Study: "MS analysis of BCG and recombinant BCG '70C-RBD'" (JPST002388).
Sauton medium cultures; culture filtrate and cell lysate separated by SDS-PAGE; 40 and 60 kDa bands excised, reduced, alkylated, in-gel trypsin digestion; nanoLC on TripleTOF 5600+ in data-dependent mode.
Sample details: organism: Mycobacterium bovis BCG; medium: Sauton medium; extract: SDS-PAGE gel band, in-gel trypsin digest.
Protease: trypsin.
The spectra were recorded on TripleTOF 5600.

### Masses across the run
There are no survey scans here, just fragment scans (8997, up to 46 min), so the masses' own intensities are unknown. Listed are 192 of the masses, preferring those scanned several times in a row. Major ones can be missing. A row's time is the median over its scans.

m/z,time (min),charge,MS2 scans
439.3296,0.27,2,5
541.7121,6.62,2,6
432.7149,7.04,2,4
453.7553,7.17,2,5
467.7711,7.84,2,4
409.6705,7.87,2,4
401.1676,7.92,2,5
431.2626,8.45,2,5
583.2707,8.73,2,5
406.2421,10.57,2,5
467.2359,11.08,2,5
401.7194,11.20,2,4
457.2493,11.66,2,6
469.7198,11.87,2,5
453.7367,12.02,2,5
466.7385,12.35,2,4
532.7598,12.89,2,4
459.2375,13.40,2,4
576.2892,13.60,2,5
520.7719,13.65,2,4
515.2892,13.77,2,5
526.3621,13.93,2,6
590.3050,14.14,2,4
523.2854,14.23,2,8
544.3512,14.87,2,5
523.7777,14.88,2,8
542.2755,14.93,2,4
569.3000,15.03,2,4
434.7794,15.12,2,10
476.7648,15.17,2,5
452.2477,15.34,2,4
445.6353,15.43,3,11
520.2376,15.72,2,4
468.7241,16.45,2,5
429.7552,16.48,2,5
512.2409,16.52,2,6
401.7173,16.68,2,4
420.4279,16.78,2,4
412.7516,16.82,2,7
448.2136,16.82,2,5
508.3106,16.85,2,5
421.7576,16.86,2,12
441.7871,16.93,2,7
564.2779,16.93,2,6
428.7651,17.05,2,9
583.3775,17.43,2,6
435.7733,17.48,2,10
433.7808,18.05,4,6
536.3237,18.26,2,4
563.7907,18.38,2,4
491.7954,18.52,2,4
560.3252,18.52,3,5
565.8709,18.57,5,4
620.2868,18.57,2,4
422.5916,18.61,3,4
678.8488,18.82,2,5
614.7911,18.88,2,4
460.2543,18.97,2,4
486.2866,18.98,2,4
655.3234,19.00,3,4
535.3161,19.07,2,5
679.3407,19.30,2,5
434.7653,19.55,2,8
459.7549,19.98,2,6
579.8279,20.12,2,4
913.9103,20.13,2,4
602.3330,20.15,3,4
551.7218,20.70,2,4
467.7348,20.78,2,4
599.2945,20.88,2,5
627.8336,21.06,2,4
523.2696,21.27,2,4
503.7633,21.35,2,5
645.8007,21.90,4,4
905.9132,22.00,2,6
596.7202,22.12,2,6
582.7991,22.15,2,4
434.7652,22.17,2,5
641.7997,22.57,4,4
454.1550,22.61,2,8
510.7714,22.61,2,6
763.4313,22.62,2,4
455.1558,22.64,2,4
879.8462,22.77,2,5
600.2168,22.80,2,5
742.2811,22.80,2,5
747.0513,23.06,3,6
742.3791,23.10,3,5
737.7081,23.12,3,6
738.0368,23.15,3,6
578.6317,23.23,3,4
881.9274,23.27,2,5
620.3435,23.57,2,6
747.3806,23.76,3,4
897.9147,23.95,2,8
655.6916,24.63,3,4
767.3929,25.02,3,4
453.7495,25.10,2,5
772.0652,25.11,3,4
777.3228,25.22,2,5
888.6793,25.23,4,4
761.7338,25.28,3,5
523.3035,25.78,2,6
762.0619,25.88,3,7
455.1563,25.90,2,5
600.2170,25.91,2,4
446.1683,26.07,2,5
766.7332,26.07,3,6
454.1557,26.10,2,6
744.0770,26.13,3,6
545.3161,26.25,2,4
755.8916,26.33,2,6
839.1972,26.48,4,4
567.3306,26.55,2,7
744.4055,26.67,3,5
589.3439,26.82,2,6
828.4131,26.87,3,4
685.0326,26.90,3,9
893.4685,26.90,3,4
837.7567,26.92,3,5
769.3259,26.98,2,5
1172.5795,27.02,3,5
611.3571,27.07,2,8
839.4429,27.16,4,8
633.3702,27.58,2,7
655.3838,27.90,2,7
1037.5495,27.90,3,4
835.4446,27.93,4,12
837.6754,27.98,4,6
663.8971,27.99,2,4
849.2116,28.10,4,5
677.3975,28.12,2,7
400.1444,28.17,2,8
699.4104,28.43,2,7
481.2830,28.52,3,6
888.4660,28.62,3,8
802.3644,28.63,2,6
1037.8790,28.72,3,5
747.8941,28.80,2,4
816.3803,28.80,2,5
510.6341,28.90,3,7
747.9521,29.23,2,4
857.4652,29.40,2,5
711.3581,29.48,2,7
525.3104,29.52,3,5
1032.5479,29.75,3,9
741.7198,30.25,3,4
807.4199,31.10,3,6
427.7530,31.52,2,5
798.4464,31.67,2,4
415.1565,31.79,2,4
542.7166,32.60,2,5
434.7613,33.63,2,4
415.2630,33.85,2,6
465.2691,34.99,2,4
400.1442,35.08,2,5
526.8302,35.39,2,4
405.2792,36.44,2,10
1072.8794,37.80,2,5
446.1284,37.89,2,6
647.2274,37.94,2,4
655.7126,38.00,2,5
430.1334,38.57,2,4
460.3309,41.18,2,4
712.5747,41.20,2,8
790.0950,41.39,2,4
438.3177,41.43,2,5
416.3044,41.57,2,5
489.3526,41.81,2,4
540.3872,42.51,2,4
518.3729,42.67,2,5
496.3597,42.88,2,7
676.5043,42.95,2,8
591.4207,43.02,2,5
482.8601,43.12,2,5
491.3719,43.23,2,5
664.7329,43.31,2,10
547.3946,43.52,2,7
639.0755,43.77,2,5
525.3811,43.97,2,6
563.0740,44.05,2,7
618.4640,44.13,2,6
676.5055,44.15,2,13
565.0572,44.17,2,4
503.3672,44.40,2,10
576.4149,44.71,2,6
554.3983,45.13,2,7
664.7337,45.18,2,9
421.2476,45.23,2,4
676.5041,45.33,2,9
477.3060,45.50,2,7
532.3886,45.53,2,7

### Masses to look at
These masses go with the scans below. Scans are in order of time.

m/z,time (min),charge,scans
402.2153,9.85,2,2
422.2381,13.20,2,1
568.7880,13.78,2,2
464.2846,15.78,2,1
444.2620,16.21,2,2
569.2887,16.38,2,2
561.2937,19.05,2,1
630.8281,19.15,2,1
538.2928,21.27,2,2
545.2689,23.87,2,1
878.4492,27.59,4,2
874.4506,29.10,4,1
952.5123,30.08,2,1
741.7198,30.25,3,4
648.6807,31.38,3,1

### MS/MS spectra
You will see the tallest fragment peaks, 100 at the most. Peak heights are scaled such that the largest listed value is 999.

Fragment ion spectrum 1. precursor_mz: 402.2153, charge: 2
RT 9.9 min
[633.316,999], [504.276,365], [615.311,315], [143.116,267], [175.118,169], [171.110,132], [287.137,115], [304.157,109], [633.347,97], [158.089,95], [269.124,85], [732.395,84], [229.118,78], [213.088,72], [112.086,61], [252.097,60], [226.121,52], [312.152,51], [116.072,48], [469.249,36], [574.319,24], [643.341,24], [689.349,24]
Labelled peaks: 175.118 is y1; 304.157 is y2; 504.276 is y4; 633.316 is y5; 732.395 is y6; 171.110 is b2; 158.089 is y1-NH3; 287.137 is y2-NH3; 615.311 is y5-H2O; 143.116 is a2; 229.118 is VE internal; 112.086 is imm R-NH3
Rank 1: AVETVER (confidence 99%)

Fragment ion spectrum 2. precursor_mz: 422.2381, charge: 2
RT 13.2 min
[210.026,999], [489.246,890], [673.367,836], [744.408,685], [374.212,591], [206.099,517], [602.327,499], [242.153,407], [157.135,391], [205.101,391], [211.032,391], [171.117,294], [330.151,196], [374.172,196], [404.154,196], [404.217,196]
Labelled peaks: 374.212 is y4; 489.246 is y5; 602.327 is y6; 673.367 is y7; 744.408 is y8; 171.117 is b2; 242.153 is b3
Rank 1: VAALDAAGR (confidence 99%)

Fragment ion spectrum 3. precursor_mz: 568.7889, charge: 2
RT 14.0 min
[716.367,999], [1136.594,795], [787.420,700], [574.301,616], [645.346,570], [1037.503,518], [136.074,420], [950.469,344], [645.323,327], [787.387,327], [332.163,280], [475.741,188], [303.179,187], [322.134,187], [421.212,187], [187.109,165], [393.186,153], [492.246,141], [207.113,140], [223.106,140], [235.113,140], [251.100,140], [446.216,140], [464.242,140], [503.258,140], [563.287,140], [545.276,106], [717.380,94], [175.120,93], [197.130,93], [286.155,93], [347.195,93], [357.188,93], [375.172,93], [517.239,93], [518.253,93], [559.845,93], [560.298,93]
Labelled peaks: 175.120 is y1; 303.179 is y2; 503.258 is y4; 574.301 is y5; 645.323 is y6; 716.367 is y7; 787.420 is y8; 950.469 is y9; 475.741 is y9²⁺; 1037.503 is y10; 187.109 is b2; 421.212 is b4; 492.246 is b5; 563.287 is b6; 286.155 is y2-NH3; 357.188 is y3-NH3; 332.163 is b3-H2O; 545.276 is b6-H2O; 136.074 is imm Y
Rank 1: VSYAAAAEAQR (confidence 99%)

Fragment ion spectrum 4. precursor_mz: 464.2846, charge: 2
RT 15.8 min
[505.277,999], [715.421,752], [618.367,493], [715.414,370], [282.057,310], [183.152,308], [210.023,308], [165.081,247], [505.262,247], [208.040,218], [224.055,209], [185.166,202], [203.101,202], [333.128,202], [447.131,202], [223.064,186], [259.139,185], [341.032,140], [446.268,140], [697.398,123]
Labelled peaks: 505.277 is y5; 618.367 is y6; 715.414 is y7; 259.139 is y2-NH3; 697.398 is y7-H2O; 185.166 is a2
Rank 1: VIPIAASTR (confidence 90%)

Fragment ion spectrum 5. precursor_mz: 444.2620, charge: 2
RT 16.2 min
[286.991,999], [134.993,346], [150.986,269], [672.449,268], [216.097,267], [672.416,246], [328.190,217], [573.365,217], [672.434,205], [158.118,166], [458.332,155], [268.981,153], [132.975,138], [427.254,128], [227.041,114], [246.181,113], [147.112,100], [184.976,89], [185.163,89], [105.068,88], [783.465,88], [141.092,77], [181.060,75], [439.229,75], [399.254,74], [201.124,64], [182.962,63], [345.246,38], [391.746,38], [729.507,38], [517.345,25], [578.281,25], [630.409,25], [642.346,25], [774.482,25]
Labelled peaks: 147.112 is y1; 246.181 is y2; 345.246 is y3; 458.332 is y4; 573.365 is y5; 672.434 is y6; 216.097 is b2; 642.346 is b6; 783.465 is y7-NH3; 391.746 is y7-H2O²⁺; 427.254 is VDIV internal
Rank 1: SQVDIVVK (confidence 99%)

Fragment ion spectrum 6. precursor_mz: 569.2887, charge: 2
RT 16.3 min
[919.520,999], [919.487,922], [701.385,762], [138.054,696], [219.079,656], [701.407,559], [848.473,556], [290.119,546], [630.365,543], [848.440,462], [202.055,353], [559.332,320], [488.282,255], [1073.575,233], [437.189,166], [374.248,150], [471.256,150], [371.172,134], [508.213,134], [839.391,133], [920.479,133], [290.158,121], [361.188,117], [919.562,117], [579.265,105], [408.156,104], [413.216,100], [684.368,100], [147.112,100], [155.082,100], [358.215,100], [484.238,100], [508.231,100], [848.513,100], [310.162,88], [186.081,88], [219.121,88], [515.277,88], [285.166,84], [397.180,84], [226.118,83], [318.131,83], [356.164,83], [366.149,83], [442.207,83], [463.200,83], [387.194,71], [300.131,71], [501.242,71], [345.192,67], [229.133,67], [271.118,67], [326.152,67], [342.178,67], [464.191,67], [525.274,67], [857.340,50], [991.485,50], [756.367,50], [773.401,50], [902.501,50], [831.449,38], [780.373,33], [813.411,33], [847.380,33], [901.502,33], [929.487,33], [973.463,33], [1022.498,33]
Labelled peaks: 147.112 is y1; 374.248 is y3; 488.282 is y4; 559.332 is y5; 630.365 is y6; 701.385 is y7; 848.473 is y8; 919.487 is y9; 219.079 is b2; 290.119 is b3; 437.189 is b4; 508.231 is b5; 579.265 is b6; 991.485 is b10; 471.256 is y4-NH3; 684.368 is y7-NH3; 831.449 is y8-NH3; 155.082 is b2-CH4SO; 226.118 is b3-CH4SO; 973.463 is b10-H2O; 300.131 is ANN internal; 342.178 is NNL internal; 361.188 is AFAA internal; 366.149 is M(+15.99)AF internal; 371.172 is AANN internal; 413.216 is ANNL internal
Rank 1: AM(+15.99)AFAAANNLK (confidence 99%)

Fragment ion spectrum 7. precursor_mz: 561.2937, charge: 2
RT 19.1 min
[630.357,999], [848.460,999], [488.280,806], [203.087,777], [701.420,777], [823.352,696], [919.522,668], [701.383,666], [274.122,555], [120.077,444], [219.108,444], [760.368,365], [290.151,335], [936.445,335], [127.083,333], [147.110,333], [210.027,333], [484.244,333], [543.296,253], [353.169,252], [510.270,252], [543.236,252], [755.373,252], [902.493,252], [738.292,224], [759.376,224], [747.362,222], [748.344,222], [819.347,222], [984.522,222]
Relative to scan 6, the neutral mass is about 15.99 Da lighter. The peaks in common include that scan's y4, y6 and y8. Moved by the same mass: scan 6's b2 to 203.087, b3 to 274.122.
Labelled peaks: 488.280 is y4; 630.357 is y6; 848.460 is y8; 203.087 is b2; 274.122 is b3; 748.344 is b8; 290.151 is AFA internal
Rank 1: AMAFAAANNLK (confidence 99%)

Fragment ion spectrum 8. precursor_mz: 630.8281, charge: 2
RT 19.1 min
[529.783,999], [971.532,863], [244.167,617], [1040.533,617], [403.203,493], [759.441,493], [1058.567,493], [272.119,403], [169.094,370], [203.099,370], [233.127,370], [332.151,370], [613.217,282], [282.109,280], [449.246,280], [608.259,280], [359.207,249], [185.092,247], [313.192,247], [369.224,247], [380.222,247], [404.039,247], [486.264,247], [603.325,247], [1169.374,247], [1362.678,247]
Labelled peaks: 244.167 is y2; 759.441 is y7; 380.222 is y7²⁺; 971.532 is y9; 486.264 is y9²⁺; 1058.567 is y10; 529.783 is y10²⁺; 203.099 is b2; 1040.533 is y10-H2O; 185.092 is b2-H2O; 272.119 is b3-H2O
Rank 1: TTSPDPYAALPK (confidence 90%)

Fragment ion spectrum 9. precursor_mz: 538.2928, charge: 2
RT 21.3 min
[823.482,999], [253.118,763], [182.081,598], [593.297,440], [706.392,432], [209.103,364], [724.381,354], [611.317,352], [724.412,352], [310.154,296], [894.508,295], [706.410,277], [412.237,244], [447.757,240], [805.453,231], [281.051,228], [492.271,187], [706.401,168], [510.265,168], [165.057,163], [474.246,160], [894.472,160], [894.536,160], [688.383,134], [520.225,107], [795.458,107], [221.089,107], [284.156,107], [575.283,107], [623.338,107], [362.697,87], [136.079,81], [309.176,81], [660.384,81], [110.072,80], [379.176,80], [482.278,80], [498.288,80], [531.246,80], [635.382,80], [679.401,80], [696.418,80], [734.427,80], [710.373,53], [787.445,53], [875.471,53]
Labelled peaks: 182.081 is y1; 253.118 is y2; 679.401 is y6; 209.103 is b2; 310.154 is b3; 510.265 is b5; 611.317 is b6; 724.412 is b7; 362.697 is b7²⁺; 823.482 is b8; 412.237 is b8²⁺; 894.508 is b9; 447.757 is b9²⁺; 379.176 is b4-H2O; 593.297 is b6-H2O; 706.392 is b7-H2O; 805.453 is b8-H2O; 110.072 is imm H
Rank 1: AHTSITLVAY (confidence 99%)

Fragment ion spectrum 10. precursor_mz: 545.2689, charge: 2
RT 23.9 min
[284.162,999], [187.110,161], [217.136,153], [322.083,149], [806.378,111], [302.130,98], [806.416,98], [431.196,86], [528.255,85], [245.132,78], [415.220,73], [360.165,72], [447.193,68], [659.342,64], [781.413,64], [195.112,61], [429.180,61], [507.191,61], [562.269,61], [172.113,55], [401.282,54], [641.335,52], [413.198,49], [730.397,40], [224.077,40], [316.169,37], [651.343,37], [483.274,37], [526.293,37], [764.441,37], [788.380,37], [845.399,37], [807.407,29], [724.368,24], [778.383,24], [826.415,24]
Labelled peaks: 187.110 is y2; 284.162 is y3; 431.196 is y4; 845.399 is y8; 245.132 is b2; 360.165 is b3; 447.193 is b4; 659.342 is b6; 806.378 is b7; 781.413 is y8-CH4SO; 429.180 is b4-H2O; 528.255 is b5-H2O; 641.335 is b6-H2O; 788.380 is b7-H2O; 217.136 is a2; 778.383 is a7; 195.112 is PP internal; 415.220 is IDSV internal
Rank 1: MIDSVLM(+15.99)PPA (confidence 99%)

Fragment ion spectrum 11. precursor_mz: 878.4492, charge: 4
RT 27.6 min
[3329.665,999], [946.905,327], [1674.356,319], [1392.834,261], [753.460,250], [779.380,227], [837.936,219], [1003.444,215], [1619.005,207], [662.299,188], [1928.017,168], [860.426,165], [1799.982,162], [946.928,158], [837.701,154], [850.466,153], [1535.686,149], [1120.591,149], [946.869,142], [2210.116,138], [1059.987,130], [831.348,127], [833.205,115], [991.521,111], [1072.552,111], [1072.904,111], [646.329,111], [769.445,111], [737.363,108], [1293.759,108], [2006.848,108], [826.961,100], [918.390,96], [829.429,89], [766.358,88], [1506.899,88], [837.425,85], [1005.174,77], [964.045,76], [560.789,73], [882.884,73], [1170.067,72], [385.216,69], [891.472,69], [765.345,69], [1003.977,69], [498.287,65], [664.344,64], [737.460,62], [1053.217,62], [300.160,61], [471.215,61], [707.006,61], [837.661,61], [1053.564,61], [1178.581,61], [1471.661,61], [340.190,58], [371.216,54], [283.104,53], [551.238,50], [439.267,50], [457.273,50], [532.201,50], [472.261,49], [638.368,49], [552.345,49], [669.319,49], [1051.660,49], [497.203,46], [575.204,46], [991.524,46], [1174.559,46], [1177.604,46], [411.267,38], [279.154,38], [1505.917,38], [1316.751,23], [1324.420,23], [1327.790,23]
Labelled peaks: 831.348 is y6; 1535.686 is y12; 882.884 is y14²⁺; 918.390 is y15²⁺; 946.905 is y16²⁺; 1003.444 is y17²⁺; 1059.987 is y18²⁺; 707.006 is y18³⁺; 1005.174 is y27³⁺; 300.160 is b3; 498.287 is b5; 769.445 is b8; 1293.759 is b13; 1392.834 is b14; 1505.917 is b15; 753.460 is b15²⁺; 1619.005 is b16; 638.368 is b13-H2O²⁺; 340.190 is PEL internal; 497.203 is HTEE internal; 552.345 is PELVI internal
Rank 1: LADVVSAIGKPELVIIGANDPEAM(+15.99)FLHTEEC(+57.02)R (confidence 90%)

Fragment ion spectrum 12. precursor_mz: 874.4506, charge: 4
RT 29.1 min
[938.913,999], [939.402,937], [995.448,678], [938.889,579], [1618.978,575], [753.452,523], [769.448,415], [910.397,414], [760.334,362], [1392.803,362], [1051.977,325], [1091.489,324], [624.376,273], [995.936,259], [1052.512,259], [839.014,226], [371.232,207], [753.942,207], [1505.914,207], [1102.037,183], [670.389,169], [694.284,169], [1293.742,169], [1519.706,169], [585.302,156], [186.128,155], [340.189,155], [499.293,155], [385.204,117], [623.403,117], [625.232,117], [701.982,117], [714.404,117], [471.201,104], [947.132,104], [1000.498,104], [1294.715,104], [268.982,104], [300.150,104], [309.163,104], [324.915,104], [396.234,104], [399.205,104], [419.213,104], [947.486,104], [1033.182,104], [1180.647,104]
Relative to scan 11, the neutral mass is about 15.99 Da lighter. Recurring here: scan 11's b8, b13, b14, b15, b15²⁺ and b16. Shifted by that mass, divided by the ion's charge: that scan's y15²⁺ to 910.397, y16²⁺ to 938.889, y17²⁺ to 995.448, y18²⁺ to 1051.977.
Labelled peaks: 694.284 is y5; 1091.489 is y8; 760.334 is y12²⁺; 910.397 is y15²⁺; 938.889 is y16²⁺; 995.448 is y17²⁺; 1051.977 is y18²⁺; 947.132 is y25³⁺; 300.150 is b3; 769.448 is b8; 1180.647 is b12; 1293.742 is b13; 1392.803 is b14; 1505.914 is b15; 753.452 is b15²⁺; 1618.978 is b16; 340.189 is PEL internal
Rank 1: LADVVSAIGKPELVIIGANDPEAMFLHTEEC(+57.02)R (confidence 90%)

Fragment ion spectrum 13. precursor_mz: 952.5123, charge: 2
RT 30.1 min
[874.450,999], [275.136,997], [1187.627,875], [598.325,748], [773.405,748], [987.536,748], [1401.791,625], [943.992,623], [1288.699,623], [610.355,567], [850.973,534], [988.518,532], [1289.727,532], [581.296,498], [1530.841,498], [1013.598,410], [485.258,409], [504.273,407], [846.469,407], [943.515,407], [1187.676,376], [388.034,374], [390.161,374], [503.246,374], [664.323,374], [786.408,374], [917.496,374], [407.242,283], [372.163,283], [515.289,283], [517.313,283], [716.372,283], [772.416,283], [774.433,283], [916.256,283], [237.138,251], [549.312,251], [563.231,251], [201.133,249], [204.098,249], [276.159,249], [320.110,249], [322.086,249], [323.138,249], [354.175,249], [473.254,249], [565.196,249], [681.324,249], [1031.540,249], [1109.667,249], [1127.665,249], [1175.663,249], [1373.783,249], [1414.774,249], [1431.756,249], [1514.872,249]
Labelled peaks: 204.098 is y2; 275.136 is y3; 773.405 is y7; 874.450 is y8; 987.536 is y9; 1187.627 is y11; 1288.699 is y12; 1401.791 is y13; 1514.872 is y14; 390.161 is b4; 503.246 is b5; 917.496 is b9; 1431.756 is b13; 716.372 is b13²⁺; 1530.841 is b14; 850.973 is b16²⁺; 485.258 is y9-H2O²⁺; 598.325 is b6-H2O; 786.408 is b8-H2O; 943.515 is p-H2O²⁺; 943.992 is p-NH3²⁺; 237.138 is HV internal; 407.242 is HVVA internal
Rank 1: TNSSLLTSILTYHVVAGQ (confidence 99%)

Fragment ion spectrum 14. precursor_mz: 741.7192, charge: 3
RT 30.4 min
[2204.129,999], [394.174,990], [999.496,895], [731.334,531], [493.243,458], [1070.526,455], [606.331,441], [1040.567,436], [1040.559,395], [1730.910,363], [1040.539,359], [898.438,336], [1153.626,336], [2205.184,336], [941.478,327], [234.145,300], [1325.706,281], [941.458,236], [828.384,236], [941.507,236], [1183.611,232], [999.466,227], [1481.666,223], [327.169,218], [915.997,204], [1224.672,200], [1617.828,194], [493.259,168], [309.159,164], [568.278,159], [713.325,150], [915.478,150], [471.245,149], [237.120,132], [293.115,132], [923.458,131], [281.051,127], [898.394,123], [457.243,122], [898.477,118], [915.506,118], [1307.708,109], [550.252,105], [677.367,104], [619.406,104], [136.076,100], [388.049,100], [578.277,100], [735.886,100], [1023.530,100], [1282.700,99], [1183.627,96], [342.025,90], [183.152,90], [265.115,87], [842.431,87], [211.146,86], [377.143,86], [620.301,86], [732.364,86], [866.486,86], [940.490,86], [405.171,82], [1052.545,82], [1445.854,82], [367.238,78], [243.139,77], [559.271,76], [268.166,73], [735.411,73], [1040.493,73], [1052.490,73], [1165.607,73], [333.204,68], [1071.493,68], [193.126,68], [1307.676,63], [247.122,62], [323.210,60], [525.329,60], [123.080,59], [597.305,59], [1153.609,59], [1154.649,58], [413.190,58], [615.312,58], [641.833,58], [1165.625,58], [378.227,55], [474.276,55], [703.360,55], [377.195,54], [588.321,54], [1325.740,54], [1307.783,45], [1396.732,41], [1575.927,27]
Labelled peaks: 234.145 is y2; 394.174 is y3; 493.243 is y4; 247.122 is y4²⁺; 606.331 is y5; 898.438 is y7; 999.496 is y8; 1070.526 is y9; 1183.611 is y10; 1282.700 is y11; 641.833 is y11²⁺; 327.169 is b3; 568.278 is b6; 731.334 is b7; 828.384 is b8; 941.478 is b9; 1040.539 is b10; 1153.626 is b11; 1224.672 is b12; 1325.706 is b13; 1617.828 is b15; 1730.910 is b16; 377.143 is y3-NH3; 588.321 is y5-H2O; 1052.490 is y9-H2O; 1165.607 is y10-H2O; 940.490 is y17-NH3²⁺; 309.159 is b3-H2O; 550.252 is b6-H2O; 713.325 is b7-H2O; 923.458 is b9-H2O; 1023.530 is b10-NH3; 1307.708 is b13-H2O; 183.152 is PI-CO internal; 211.146 is PI internal; 293.115 is YE internal; 136.076 is imm Y
Rank 1: PTQPGSYPIVLATYEIVC(+57.02)SK (confidence 99%)

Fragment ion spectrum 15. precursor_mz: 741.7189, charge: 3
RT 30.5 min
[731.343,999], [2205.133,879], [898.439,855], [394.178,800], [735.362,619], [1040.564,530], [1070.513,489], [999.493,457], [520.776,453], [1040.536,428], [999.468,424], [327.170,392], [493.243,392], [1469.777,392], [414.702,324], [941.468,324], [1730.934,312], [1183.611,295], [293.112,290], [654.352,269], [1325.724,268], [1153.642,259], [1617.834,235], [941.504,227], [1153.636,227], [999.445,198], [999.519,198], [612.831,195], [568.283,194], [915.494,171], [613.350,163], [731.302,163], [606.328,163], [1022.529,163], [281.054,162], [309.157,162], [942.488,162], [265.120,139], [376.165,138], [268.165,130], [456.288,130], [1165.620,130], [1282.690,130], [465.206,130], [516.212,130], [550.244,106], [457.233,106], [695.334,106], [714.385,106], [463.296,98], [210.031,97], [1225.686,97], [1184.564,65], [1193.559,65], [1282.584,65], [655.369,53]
Same precursor as scan 14 and at about the same time. Shared peaks include that scan's y3, y4, y5, y7, y8, y9, y10 and y11.
Labelled peaks: 394.178 is y3; 493.243 is y4; 606.328 is y5; 735.362 is y6; 898.439 is y7; 999.493 is y8; 1070.513 is y9; 1183.611 is y10; 1282.690 is y11; 327.170 is b3; 568.283 is b6; 731.343 is b7; 941.468 is b9; 1040.536 is b10; 1153.636 is b11; 1325.724 is b13; 1617.834 is b15; 1730.934 is b16; 376.165 is y3-H2O; 1165.620 is y10-H2O; 309.157 is b3-H2O; 1022.529 is b10-H2O; 265.120 is TY internal
Rank 1: PTQPGSYPIVLATYEIVC(+57.02)SK (confidence 99%)

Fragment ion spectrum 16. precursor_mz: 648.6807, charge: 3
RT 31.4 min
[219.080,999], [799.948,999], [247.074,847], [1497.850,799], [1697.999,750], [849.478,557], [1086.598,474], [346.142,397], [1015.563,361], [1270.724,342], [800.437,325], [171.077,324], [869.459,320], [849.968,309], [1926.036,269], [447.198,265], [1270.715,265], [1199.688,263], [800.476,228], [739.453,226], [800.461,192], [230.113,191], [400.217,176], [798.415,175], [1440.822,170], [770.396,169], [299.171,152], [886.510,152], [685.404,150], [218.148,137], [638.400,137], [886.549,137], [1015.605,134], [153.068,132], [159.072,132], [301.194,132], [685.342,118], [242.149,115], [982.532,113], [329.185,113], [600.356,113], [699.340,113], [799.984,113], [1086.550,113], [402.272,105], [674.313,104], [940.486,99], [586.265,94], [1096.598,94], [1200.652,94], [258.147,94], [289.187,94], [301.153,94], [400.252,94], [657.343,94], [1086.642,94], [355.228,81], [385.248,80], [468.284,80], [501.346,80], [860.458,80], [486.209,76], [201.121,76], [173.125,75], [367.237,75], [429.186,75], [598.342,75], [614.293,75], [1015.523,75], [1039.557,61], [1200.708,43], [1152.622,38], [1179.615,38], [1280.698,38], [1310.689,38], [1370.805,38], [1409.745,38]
Labelled peaks: 218.148 is y2; 289.187 is y3; 402.272 is y4; 501.346 is y5; 638.400 is y6; 739.453 is y7; 886.510 is y8; 1015.563 is y9; 1086.598 is y10; 1199.688 is y11; 1270.715 is y12; 685.404 is y13²⁺; 1440.822 is y14; 1497.850 is y15; 799.948 is y16²⁺; 849.478 is y17²⁺; 247.074 is b2; 346.142 is b3; 447.198 is b4; 674.313 is b7; 201.121 is y2-NH3; 385.248 is y4-NH3; 429.186 is b4-H2O; 486.209 is b5-H2O; 219.080 is a2; 230.113 is TGA internal; 242.149 is AVA internal; 258.147 is VTG internal; 299.171 is GAVA internal; 329.185 is VTGA internal
Rank 1: DMVTGAVALAEFTHVIAAK (confidence 99%)

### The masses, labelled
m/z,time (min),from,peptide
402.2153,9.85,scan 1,AVETVER
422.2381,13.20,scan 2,VAALDAAGR
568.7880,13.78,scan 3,VSYAAAAEAQR
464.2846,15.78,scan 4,VIPIAASTR
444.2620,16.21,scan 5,SQVDIVVK
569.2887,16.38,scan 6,AM(+15.99)AFAAANNLK
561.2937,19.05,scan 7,AMAFAAANNLK
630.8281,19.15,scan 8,TTSPDPYAALPK
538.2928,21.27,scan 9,AHTSITLVAY
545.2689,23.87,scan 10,MIDSVLM(+15.99)PPA
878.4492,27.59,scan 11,LADVVSAIGKPELVIIGANDPEAM(+15.99)FLHTEEC(+57.02)R
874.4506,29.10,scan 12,LADVVSAIGKPELVIIGANDPEAMFLHTEEC(+57.02)R
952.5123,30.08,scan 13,TNSSLLTSILTYHVVAGQ
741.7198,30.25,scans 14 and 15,PTQPGSYPIVLATYEIVC(+57.02)SK
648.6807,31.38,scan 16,DMVTGAVALAEFTHVIAAK